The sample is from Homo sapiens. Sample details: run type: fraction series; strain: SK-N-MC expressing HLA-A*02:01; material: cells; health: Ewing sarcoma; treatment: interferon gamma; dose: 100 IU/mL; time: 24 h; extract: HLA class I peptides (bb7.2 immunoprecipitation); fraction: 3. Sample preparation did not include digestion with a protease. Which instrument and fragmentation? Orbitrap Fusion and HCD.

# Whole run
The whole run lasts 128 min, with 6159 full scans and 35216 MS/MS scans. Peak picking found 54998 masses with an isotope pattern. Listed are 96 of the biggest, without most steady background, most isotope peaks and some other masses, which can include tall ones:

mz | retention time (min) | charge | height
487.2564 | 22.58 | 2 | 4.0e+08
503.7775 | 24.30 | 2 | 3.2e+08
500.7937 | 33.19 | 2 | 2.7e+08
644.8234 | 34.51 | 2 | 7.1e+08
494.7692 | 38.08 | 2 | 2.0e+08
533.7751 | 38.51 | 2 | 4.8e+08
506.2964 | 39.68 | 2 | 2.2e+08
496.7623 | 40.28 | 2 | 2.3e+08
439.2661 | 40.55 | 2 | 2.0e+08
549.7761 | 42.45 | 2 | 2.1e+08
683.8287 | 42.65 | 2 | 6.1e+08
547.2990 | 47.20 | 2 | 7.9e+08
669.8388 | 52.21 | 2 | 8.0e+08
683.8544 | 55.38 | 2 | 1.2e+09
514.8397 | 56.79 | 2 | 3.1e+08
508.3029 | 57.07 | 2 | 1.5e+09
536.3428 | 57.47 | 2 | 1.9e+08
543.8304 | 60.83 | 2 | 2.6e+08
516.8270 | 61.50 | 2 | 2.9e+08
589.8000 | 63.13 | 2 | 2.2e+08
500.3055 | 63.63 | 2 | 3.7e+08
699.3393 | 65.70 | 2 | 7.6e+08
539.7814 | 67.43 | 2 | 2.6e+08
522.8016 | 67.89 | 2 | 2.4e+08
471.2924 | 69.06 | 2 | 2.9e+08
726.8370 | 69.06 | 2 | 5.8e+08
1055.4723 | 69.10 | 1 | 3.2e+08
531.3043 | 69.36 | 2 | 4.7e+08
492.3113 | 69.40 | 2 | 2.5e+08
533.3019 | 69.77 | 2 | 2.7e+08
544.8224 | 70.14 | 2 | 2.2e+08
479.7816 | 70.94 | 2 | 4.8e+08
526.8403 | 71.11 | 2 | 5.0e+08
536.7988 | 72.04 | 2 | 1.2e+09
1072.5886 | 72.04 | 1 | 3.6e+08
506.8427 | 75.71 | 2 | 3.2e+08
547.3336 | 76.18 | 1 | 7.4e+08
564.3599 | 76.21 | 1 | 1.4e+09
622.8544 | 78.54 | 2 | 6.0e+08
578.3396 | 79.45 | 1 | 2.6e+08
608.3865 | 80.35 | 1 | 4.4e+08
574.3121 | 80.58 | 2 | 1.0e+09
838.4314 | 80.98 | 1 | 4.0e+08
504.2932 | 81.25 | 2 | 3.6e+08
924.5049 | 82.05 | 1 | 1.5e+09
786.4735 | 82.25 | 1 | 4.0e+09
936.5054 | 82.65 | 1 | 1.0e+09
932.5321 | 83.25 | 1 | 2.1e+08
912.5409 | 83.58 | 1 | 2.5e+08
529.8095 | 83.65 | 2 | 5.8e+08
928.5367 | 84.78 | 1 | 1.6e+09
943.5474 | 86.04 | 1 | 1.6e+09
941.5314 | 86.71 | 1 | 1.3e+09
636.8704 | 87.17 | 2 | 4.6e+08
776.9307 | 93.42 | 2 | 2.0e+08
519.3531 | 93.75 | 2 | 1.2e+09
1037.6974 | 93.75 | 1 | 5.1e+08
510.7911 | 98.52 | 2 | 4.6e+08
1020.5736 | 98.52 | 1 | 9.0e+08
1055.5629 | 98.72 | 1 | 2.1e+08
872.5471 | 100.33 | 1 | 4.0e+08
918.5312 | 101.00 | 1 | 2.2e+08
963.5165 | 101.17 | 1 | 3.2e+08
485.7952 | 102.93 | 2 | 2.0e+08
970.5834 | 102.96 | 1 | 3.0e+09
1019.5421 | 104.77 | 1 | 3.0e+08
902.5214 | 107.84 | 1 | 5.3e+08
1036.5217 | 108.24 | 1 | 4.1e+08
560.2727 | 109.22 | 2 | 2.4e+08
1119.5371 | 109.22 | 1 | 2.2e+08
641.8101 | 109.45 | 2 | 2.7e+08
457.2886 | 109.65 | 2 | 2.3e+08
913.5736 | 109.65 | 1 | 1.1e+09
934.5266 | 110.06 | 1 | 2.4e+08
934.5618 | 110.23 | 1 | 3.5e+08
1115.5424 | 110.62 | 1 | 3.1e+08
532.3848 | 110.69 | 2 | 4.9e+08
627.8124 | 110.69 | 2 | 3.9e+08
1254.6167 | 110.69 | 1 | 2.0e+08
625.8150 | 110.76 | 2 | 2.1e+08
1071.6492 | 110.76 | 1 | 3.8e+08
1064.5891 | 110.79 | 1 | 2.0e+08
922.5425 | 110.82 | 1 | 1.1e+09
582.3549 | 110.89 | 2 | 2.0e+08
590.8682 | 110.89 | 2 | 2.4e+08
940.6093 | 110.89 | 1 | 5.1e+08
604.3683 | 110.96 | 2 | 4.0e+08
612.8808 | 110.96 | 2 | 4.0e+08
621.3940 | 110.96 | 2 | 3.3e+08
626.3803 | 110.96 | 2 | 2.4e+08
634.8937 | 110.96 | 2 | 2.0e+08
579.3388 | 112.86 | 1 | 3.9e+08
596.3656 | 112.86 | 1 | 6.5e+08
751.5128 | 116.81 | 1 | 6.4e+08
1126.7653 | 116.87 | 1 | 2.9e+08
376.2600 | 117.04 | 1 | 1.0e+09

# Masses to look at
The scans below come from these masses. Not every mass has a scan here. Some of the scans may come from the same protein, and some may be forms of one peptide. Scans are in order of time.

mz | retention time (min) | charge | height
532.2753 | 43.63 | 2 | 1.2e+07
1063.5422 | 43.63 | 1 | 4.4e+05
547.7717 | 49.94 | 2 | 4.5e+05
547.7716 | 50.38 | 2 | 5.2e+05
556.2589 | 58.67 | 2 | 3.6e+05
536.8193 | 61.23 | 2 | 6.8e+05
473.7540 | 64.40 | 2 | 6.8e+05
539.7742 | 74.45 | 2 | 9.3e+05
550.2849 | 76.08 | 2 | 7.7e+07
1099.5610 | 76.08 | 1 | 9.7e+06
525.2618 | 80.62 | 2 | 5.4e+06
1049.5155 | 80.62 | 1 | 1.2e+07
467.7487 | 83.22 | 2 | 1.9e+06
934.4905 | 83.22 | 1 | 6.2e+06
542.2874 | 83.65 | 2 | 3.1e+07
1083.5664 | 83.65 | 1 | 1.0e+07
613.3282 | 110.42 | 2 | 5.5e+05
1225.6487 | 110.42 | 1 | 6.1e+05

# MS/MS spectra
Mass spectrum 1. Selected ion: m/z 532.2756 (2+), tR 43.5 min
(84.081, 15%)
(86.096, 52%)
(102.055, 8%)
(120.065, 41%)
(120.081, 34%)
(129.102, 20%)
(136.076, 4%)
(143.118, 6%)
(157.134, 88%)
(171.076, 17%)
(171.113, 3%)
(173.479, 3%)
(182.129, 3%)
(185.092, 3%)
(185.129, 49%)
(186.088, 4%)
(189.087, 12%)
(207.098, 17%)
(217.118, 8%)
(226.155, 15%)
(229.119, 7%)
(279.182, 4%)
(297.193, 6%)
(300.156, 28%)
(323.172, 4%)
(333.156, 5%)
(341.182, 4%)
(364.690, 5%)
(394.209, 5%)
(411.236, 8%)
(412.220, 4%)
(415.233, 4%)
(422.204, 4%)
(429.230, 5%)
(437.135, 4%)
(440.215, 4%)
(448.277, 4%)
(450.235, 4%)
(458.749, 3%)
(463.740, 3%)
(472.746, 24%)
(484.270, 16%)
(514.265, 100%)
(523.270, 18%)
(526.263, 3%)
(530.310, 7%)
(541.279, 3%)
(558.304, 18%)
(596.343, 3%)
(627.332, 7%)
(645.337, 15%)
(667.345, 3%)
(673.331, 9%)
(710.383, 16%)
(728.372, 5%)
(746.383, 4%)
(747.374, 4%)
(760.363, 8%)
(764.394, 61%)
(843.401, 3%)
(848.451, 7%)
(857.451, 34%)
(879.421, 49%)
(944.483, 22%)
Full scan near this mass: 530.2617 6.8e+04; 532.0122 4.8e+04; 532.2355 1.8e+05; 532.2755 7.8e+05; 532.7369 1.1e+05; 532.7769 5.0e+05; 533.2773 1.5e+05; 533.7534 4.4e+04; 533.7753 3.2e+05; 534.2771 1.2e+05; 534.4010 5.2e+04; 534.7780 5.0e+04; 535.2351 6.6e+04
Peak annotations: y1+ 120.065, y2+ 207.098, y6+ 667.345, y7+ 764.394, y8+ 879.421, y8++ 440.215, b2+ 185.129, b3+ 300.156, b6+ 596.343, b7+ 710.383, b8+ 857.451, b8++ 429.230, b9+ 944.483, b9++ 472.746, y1-H2O+ 102.055, y2-H2O+ 189.087, y7-H2O+ 746.383, y7-NH3+ 747.374, b9-H2O++ 463.740, a2+ 157.134, p-H2O++ 523.270, int AN 186.088, int PK 226.155, int LD 229.119, int PKA 297.193, int ANF 333.156, int DPK 341.182, int PKAN 411.236, int DPKA 412.220, int PKANF 558.304, int PKANFS 645.337, Imm-K-NH3 84.081, Imm-L/I 86.096, Imm-F 120.081
Peptide call: ALDPKANFST
Posterior probability: 0.99

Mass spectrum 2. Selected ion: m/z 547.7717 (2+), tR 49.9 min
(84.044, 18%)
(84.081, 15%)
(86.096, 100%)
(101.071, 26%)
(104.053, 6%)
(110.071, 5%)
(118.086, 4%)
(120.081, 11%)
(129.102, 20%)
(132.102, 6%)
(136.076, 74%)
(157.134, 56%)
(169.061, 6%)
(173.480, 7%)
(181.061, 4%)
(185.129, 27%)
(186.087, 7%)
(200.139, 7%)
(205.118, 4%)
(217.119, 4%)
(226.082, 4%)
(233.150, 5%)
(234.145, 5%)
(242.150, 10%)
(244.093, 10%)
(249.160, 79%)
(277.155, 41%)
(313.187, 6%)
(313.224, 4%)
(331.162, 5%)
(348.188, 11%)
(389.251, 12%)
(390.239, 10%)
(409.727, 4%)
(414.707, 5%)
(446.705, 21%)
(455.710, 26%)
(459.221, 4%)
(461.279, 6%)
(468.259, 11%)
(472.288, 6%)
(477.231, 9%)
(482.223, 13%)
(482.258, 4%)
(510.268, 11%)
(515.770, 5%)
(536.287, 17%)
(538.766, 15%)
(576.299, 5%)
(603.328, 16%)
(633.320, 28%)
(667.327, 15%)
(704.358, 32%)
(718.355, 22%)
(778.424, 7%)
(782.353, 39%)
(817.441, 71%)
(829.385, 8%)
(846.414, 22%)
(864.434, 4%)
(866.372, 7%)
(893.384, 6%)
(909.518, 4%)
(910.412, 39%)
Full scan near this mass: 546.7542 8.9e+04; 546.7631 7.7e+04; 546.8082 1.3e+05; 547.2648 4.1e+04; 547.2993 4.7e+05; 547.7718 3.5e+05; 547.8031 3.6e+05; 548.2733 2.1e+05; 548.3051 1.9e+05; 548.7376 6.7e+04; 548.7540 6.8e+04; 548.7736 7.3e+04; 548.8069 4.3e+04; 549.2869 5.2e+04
Peak annotations: y1+ 132.102, y2+ 233.150, y3+ 389.251, y4+ 536.287, y5+ 667.327, y6+ 782.353, y7+ 910.412, y7++ 455.710, b2+ 185.129, b3+ 313.187, b8++ 482.223, y4-CH4SO+ 472.288, y5-CH4SO+ 603.328, y6-CH4SO+ 718.355, y7-CH4SO+ 846.414, y7-NH3+ 893.384, y7-H2O++ 446.705, a2+ 157.134, p-CH4SO++ 515.770, p-H2O++ 538.766, Imm-Q-NH3 84.044, Imm-L/I 86.096, Imm-Q 101.071, Imm-M 104.053
Peptide call: ALQDMM[Oxidation]RTL
Posterior probability: 0.98

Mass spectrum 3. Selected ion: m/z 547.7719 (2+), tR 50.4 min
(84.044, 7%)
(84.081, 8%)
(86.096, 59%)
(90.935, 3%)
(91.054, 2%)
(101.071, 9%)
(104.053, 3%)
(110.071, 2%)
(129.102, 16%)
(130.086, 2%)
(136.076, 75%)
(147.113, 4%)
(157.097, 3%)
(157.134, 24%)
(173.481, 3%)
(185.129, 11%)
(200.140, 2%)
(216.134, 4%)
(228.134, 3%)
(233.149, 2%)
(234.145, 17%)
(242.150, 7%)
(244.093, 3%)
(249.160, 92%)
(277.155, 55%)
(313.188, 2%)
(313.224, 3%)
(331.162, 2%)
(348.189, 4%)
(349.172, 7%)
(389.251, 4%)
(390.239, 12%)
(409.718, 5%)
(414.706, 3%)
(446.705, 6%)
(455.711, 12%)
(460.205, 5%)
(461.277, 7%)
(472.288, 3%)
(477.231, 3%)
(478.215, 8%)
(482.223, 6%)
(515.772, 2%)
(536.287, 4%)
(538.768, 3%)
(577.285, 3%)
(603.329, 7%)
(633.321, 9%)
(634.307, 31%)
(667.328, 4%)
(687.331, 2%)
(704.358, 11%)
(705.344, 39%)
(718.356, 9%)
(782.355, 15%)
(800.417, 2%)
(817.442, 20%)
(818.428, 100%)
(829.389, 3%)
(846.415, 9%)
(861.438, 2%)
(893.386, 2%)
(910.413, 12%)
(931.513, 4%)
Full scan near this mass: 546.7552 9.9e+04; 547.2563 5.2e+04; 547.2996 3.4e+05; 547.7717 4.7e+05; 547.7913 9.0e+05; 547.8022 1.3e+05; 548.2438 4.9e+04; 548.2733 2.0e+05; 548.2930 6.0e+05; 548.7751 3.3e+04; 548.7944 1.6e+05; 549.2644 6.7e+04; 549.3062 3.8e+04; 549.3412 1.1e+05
Same precursor as scan 2 and at about the same time. The peaks in common include that scan's b8++, y2+, y3+, y4+, y5+, y6+, y7+ and y7++.
Peak annotations: y2+ 233.149, y3+ 389.251, y4+ 536.287, y5+ 667.328, y6+ 782.355, y7+ 910.413, y7++ 455.711, b2+ 185.129, b3+ 313.188, b8++ 482.223, y4-CH4SO+ 472.288, y5-CH4SO+ 603.329, y6-CH4SO+ 718.356, y7-CH4SO+ 846.415, y7-NH3+ 893.386, y7-H2O++ 446.705, a2+ 157.134, p-CH4SO++ 515.772, p-H2O++ 538.768, Imm-Q-NH3 84.044, Imm-L/I 86.096, Imm-Q 101.071, Imm-M 104.053
Peptide call: ALQDMM[Oxidation]RTL
Posterior probability: 0.90
Alternatives: ALQDM[Oxidation]MRTL (0.05)

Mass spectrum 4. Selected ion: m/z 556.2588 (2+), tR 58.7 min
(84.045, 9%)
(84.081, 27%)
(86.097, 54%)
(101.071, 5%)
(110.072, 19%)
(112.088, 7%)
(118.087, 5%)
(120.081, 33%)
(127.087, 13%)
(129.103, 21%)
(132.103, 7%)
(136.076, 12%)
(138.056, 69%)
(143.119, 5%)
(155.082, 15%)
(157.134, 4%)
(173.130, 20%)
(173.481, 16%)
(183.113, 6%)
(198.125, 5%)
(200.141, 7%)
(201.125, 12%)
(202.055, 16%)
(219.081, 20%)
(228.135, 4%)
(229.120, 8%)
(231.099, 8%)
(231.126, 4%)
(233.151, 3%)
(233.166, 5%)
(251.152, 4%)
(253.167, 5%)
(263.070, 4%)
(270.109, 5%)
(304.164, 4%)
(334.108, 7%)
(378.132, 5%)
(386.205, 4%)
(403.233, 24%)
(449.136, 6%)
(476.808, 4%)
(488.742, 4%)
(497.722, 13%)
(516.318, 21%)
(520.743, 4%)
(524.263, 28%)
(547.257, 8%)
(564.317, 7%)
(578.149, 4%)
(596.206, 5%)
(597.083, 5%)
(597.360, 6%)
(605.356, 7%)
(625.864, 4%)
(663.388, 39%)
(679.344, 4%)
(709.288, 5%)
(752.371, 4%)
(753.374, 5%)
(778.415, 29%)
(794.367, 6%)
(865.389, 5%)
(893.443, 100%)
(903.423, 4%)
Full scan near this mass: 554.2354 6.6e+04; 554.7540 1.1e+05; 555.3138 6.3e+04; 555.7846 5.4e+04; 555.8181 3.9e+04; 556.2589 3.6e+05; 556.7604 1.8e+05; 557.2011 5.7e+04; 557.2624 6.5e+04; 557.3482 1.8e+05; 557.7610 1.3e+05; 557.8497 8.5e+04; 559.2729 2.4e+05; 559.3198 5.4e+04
Peak annotations: y1+ 118.087, y3+ 403.233, y4+ 516.318, y5+ 663.388, y6+ 778.415, y7+ 893.443, y8++ 520.743, b2+ 219.081, b3+ 334.108, b4+ 449.136, b5+ 596.206, b6+ 709.288, b7+ 865.389, b8++ 497.722, y2-H2O+ 229.120, y3-NH3+ 386.205, y8-CH4SO++ 488.742, b2-CH4SO+ 155.082, b3-CH4SO+ 270.109, p-CH4SO++ 524.263, p-H2O++ 547.257, int M[Oxidation]D 263.070, int DDF 378.132, Imm-E-H2O 84.045, Imm-L/I 86.097, Imm-R-NH3 112.088, Imm-F 120.081
Peptide call: AM[Oxidation]DDFIREV
Posterior probability: 0.99

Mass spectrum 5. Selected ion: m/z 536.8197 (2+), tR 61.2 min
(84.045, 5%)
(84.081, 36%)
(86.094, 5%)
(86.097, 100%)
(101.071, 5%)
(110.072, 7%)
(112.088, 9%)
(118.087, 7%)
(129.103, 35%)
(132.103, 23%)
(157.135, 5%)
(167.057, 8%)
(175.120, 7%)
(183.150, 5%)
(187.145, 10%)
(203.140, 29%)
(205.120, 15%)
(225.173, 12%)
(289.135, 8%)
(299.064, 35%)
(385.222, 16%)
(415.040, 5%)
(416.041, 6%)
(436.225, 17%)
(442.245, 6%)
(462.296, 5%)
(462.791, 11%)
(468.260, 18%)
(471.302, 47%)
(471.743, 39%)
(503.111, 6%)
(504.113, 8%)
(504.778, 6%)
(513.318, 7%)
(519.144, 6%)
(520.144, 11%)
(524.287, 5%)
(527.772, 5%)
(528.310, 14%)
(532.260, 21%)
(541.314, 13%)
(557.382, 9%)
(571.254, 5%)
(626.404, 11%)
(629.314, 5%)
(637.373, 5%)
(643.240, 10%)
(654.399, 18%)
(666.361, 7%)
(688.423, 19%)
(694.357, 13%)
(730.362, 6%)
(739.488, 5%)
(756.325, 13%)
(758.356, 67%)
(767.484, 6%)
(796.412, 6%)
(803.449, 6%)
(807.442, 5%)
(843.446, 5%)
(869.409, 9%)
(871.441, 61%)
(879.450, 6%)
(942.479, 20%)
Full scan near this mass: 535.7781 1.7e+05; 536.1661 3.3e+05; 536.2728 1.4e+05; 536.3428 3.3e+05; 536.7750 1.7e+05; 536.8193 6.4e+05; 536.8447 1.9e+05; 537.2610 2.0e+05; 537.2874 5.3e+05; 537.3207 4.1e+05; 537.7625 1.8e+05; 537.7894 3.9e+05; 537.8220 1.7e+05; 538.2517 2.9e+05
Peak annotations: y6+ 688.423, y7+ 803.449, b3+ 385.222, b4+ 442.245, b5+ 541.314, b6+ 654.399, b7+ 767.484, b8++ 462.296, y2-NH3+ 289.135, b5-NH3+ 524.287, b6-NH3+ 637.373, a5+ 513.318, a6+ 626.404, a7+ 739.488, p-NH3++ 528.310, Imm-L/I 86.097, Imm-R-NH3 112.088
Peptide call: RIDGVLIRM
Posterior probability: 0.99
Likely co-fragmented peptide: RIM[Oxidation]DPEIAL/2 at m/z 537.29, with y1+ 132.103, y2+ 203.140, b4+ 532.260, b5+ 629.314, b6+ 758.356, b7+ 871.441, b8+ 942.479

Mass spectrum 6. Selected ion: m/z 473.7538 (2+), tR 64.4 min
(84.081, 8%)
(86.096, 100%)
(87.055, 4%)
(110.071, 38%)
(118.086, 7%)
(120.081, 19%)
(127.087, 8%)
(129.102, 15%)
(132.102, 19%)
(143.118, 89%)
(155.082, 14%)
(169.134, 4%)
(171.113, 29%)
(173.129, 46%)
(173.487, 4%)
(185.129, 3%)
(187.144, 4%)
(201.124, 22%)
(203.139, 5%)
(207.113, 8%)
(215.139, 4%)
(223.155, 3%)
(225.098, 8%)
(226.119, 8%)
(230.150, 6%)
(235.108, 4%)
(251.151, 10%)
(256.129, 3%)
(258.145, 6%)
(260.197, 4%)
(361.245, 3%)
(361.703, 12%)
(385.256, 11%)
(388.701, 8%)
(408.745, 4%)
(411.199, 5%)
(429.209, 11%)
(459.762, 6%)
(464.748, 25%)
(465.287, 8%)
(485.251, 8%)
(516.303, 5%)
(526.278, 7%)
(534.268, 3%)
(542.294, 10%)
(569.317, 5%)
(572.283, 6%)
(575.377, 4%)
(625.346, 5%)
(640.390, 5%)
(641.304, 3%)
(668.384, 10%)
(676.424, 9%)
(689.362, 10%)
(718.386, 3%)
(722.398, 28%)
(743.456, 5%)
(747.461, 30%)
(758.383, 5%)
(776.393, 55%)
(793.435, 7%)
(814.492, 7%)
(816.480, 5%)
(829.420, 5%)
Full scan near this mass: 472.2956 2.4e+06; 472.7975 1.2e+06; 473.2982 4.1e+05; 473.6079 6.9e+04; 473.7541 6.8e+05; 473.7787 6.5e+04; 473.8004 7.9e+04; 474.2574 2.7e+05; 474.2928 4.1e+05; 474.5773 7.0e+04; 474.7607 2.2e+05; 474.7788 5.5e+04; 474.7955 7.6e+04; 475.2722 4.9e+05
Peak annotations: y1+ 118.086, y4+ 429.209, y5+ 542.294, y6+ 689.362, y7+ 776.393, y7++ 388.701, b2+ 171.113, b3+ 258.145, b8+ 829.420, y4-H2O+ 411.199, y7-H2O+ 758.383, a2+ 143.118, a3+ 230.150, p-H2O++ 464.748, int SF-CO 207.113, int LH-CO 223.155, int HS 225.098, int SF 235.108, int LH 251.151, int SFLH 485.251, Imm-L/I 86.096, Imm-H 110.071, Imm-F 120.081
Peptide call: GLSFLHSSV
Posterior probability: 0.99
Likely co-fragmented peptide: SLATTLTKI/2 at m/z 474.29, with y1+ 132.102, b2+ 201.124, y2+ 260.197, y3+ 361.245, y5+ 575.377, y6+ 676.424, y7+ 747.461, b8+ 816.480

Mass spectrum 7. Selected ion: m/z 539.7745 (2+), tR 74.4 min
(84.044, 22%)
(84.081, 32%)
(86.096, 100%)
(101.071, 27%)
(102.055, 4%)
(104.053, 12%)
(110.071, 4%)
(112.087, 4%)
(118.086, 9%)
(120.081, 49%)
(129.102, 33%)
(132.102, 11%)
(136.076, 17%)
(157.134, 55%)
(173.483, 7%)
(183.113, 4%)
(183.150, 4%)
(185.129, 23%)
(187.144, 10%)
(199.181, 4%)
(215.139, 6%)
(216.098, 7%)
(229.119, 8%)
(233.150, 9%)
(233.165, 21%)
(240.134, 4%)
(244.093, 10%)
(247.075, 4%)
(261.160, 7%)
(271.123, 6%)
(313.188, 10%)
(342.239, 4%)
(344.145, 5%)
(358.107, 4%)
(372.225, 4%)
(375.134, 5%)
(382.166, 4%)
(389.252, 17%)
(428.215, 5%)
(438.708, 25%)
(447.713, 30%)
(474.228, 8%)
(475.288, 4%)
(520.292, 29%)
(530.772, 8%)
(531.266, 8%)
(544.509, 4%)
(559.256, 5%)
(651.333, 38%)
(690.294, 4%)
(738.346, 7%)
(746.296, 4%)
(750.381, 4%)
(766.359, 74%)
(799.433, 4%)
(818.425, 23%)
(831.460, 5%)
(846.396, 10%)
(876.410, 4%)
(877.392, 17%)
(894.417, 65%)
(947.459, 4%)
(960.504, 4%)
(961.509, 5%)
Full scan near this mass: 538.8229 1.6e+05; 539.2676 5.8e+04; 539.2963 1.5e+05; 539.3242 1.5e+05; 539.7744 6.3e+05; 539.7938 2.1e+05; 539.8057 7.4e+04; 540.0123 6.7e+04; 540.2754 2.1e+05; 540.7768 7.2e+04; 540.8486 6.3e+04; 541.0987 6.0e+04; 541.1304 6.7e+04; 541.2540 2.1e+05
Against scan 2, the neutral mass is about 15.99 Da lighter. Recurring here: scan 2's b2+, b3+, y1+, y2+ and y3+. Shifted by that mass, divided by the ion's charge: scan 2's b8++ to 474.228, y4+ to 520.292, y5+ to 651.333, y6+ to 766.359, y7+ to 894.417.
Peak annotations: y1+ 132.102, y2+ 233.150, y3+ 389.252, y4+ 520.292, y5+ 651.333, y6+ 766.359, y7+ 894.417, y7++ 447.713, b2+ 185.129, b3+ 313.188, b4+ 428.215, b5+ 559.256, b6+ 690.294, b7+ 846.396, b8++ 474.228, y2-H2O+ 215.139, y3-NH3+ 372.225, y7-H2O+ 876.410, y7-NH3+ 877.392, y7-H2O++ 438.708, a2+ 157.134, p-H2O++ 530.772, p-NH3++ 531.266, int QD-CO 216.098, int QD 244.093, int DM 247.075, int QDM 375.134, Imm-Q-NH3 84.044, Imm-L/I 86.096, Imm-Q 101.071, Imm-M 104.053, Imm-R-NH3 112.087
Peptide call: ALQDMMRTL
Posterior probability: 0.99

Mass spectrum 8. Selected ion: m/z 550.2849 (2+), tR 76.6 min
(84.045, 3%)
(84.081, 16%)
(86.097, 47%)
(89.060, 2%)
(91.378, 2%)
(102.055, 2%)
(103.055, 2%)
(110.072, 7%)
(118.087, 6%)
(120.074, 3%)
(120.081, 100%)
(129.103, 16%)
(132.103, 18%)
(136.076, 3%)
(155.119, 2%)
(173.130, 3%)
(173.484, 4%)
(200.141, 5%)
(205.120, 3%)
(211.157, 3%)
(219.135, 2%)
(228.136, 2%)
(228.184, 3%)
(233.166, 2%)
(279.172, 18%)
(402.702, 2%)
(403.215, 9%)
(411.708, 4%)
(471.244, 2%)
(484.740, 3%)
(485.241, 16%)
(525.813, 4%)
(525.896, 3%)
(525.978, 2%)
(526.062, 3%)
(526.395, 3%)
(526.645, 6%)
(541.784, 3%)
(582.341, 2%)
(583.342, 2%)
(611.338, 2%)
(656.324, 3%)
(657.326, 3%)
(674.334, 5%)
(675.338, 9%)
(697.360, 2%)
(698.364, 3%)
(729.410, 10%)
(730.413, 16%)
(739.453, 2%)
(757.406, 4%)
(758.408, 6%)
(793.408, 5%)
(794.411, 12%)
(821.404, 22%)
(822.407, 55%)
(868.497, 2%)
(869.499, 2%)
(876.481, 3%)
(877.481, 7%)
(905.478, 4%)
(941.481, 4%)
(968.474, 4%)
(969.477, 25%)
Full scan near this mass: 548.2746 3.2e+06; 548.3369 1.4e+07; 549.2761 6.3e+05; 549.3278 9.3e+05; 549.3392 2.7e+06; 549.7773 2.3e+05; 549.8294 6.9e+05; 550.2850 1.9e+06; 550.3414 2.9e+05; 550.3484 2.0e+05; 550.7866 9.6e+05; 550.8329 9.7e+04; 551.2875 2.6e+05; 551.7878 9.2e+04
Peak annotations: y1+ 132.103, y2+ 279.172, y6+ 697.360, b3+ 403.215, b6+ 674.334, b7+ 821.404, b8+ 968.474, b8++ 484.740, b6-H2O+ 656.324, b7-CH4SO+ 757.406, a2+ 228.184, a7+ 793.408, Imm-L/I 86.097, Imm-F 120.081
Peptide call: RVM[Oxidation]PSSFFL
Posterior probability: 0.99

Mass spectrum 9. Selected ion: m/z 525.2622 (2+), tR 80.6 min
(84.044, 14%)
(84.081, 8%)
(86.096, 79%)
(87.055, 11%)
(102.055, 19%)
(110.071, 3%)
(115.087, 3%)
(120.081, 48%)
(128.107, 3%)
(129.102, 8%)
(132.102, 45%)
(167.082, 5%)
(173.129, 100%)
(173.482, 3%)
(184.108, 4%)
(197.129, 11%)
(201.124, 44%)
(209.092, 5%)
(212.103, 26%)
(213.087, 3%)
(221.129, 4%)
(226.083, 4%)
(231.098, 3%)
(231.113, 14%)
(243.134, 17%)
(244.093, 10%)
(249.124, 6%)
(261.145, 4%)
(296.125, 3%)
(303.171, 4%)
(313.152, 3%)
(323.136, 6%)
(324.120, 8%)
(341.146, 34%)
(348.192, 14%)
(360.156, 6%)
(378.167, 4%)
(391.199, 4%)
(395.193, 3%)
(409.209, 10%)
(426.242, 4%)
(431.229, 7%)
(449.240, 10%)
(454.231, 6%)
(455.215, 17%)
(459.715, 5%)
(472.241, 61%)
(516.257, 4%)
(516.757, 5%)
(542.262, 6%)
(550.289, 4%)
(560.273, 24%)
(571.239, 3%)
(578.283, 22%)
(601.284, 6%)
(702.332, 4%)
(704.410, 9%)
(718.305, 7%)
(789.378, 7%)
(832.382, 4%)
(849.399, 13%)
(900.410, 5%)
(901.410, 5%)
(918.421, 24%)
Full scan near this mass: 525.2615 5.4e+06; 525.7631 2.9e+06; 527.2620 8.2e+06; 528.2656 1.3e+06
Peak annotations: y1+ 132.102, y2+ 261.145, y4+ 472.241, y5+ 601.284, y6+ 702.332, y7+ 849.399, b2+ 201.124, b3+ 348.192, b4+ 449.240, b5+ 578.283, b7+ 789.378, b8+ 918.421, y2-H2O+ 243.134, y4-H2O+ 454.231, y4-NH3+ 455.215, b4-H2O+ 431.229, b5-H2O+ 560.273, b8-H2O+ 900.410, a2+ 173.129, a5+ 550.289, p-H2O++ 516.257, int PN-CO 184.108, int PN 212.103, int TE-H2O 213.087, int FT-CO 221.129, int NE-H2O 226.083, int TE 231.098, int FT-H2O 231.113, int NE 244.093, int FT 249.124, int EPN-H2O 323.136, int EPN 341.146, int FTE-H2O 360.156, int FTE 378.167, Imm-E-H2O 84.044, Imm-L/I 86.096, Imm-N 87.055, Imm-E 102.055, Imm-F 120.081, b8-H2O+ M+1 901.410
Peptide call: SLFTEPNEI
Posterior probability: 0.99

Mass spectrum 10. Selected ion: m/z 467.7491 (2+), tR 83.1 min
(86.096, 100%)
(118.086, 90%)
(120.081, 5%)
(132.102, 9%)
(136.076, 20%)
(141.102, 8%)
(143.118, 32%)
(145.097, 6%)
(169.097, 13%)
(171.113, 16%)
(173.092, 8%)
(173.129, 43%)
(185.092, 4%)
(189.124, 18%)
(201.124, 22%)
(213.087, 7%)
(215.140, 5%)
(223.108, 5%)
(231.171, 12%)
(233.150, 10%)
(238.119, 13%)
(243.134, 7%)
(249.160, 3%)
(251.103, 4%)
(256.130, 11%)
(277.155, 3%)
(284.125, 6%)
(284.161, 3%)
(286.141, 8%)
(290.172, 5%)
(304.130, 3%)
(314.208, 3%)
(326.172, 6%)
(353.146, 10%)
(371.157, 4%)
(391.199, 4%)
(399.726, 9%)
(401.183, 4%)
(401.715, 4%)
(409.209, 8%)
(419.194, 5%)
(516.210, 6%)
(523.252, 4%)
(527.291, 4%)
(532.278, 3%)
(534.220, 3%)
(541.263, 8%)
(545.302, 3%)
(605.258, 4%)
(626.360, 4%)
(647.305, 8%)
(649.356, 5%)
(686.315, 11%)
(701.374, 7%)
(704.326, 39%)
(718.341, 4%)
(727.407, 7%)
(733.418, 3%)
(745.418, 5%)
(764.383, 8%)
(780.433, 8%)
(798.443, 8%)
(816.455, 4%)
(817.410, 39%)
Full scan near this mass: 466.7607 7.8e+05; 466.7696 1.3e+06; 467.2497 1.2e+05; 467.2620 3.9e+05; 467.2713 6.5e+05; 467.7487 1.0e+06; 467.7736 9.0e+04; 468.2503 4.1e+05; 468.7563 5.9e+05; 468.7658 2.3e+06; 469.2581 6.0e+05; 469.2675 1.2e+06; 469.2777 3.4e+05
Peak annotations: y1+ 118.086, y2+ 231.171, y6+ 649.356, y7+ 764.383, b2+ 171.113, b3+ 286.141, b6+ 541.263, b7+ 704.326, b8+ 817.410, b6-H2O+ 523.252, b7-H2O+ 686.315, a2+ 143.118, int PA-CO 141.102, int PA 169.097, int DP-CO 185.092, int DP 213.087, int SY-CO 223.108, int PAS-H2O 238.119, int YL-CO 249.160, int SY 251.103, int PAS 256.130, int YL 277.155, int DPA 284.125, int DPAS 371.157, int PASY 419.194, int PASYL 532.278, Imm-L/I 86.096, Imm-Y 136.076
Peptide call: AVDPASYLV
Posterior probability: 0.99

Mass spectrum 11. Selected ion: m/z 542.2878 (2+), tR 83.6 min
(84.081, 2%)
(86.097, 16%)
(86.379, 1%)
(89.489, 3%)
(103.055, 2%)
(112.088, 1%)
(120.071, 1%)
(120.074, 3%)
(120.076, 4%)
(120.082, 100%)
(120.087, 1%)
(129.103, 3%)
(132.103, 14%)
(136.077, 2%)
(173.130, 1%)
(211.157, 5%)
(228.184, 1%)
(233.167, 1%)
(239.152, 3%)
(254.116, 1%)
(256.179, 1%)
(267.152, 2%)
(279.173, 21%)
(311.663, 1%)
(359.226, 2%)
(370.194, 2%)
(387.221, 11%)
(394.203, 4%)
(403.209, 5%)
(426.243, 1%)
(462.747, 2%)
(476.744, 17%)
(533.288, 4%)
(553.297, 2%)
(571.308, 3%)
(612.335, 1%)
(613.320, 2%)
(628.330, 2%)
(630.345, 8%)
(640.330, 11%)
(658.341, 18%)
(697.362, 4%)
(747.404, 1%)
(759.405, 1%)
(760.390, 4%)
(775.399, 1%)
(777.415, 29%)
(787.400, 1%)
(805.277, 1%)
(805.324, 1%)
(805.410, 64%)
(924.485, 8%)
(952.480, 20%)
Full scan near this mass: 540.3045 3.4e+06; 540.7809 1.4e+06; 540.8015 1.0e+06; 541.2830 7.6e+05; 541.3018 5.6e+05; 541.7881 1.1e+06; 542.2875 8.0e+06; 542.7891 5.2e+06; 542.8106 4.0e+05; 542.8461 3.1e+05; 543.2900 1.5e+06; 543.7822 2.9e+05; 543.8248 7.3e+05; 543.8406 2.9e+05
Compared with scan 8, the neutral mass is about 15.99 Da lighter. Recurring here: scan 8's y1+, y2+ and y6+. Shifted by that mass, divided by the ion's charge: that scan's b3+ to 387.221, b6+ to 658.341, b7+ to 805.410, b8+ to 952.480, b8++ to 476.744.
Peak annotations: y1+ 132.103, y2+ 279.173, y3+ 426.243, y6+ 697.362, b2+ 256.179, b3+ 387.221, b5+ 571.308, b6+ 658.341, b7+ 805.410, b7++ 403.209, b8+ 952.480, b8++ 476.744, b2-NH3+ 239.152, b3-NH3+ 370.194, b5-H2O+ 553.297, b6-H2O+ 640.330, b7-H2O+ 787.400, b7-H2O++ 394.203, a2+ 228.184, a3+ 359.226, a6+ 630.345, a7+ 777.415, a8+ 924.485, p-H2O++ 533.288, Imm-L/I 86.097, Imm-R-NH3 112.088, Imm-F 120.082
Peptide call: RVMPSSFFL
Posterior probability: 0.99

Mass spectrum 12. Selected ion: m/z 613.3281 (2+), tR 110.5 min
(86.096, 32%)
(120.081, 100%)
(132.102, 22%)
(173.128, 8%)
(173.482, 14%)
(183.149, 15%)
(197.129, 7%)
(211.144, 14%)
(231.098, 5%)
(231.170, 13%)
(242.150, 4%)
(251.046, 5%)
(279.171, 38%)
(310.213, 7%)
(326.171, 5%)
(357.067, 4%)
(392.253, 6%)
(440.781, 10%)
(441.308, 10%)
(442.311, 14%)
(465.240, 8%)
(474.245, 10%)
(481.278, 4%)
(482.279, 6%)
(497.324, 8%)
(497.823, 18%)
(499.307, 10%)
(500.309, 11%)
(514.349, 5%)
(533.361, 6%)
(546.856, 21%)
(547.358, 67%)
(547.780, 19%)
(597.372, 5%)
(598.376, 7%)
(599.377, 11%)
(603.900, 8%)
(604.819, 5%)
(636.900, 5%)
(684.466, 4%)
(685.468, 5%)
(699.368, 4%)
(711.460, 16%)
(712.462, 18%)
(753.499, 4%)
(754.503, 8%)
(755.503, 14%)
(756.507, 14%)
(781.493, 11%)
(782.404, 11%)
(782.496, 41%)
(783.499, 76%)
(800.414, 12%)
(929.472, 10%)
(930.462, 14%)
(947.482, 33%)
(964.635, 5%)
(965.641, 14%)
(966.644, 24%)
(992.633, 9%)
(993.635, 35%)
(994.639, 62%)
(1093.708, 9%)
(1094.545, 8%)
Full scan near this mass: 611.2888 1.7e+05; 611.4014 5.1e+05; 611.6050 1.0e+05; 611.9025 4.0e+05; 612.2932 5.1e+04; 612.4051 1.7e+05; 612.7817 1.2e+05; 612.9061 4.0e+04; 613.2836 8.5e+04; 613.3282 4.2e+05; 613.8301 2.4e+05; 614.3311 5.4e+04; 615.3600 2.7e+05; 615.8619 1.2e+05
Peak annotations: y1+ 132.102, y2+ 279.171, b2+ 242.150, b6+ 699.368, b7+ 800.414, b8+ 947.482, b9+ 1094.545, b3-NH3+ 326.171, b7-H2O+ 782.404, b8-H2O+ 929.472, b8-NH3+ 930.462, p-NH3++ 604.819, Imm-L/I 86.096, Imm-F 120.081
Peptide call: QLTELNTFFL
Posterior probability: 0.99

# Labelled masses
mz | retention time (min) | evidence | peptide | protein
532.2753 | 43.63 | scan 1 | ALDPKANFST | TNK2
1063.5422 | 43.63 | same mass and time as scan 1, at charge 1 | ALDPKANFST | TNK2
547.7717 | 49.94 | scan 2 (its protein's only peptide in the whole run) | ALQDMM[Oxidation]RTL | XPOT (rests on one peptide)
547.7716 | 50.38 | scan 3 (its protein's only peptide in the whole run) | ALQDMM[Oxidation]RTL (site uncertain) | XPOT (rests on one peptide)
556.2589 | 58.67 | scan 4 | AM[Oxidation]DDFIREV | TNK2
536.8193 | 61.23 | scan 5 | RIDGVLIRM | TIPRL
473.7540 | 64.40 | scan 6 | GLSFLHSSV | SCYL2
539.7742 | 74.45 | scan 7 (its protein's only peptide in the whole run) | ALQDMMRTL | XPOT (rests on one peptide)
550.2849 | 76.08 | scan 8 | RVM[Oxidation]PSSFFL | TIPRL
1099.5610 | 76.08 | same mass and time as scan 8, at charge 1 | RVM[Oxidation]PSSFFL | TIPRL
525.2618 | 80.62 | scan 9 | SLFTEPNEI | TIPRL
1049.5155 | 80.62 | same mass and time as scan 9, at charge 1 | SLFTEPNEI | TIPRL
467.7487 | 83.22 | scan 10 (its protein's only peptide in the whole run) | AVDPASYLV | TRIM46 (rests on one peptide)
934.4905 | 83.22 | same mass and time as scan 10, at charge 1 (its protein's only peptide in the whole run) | AVDPASYLV | TRIM46 (rests on one peptide)
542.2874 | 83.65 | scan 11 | RVMPSSFFL | TIPRL
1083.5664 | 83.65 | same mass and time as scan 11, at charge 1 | RVMPSSFFL | TIPRL
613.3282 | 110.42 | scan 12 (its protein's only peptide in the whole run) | QLTELNTFFL | PTDSS1 (rests on one peptide)
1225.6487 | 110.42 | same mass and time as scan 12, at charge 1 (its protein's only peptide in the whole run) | QLTELNTFFL | PTDSS1 (rests on one peptide)

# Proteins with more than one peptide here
- Scans 1 and 4: 2 peptides of Activated CDC42 kinase 1 (TNK2, Q07912). These scans cover residues 170-178 and 916-925 of its 1038 residues.
- Scans 5, 8, 9 and 11: 3 peptides of TIP41-like protein (TIPRL, O75663). These scans cover residues 173-181, 188-196 and 230-238 of its 272 residues.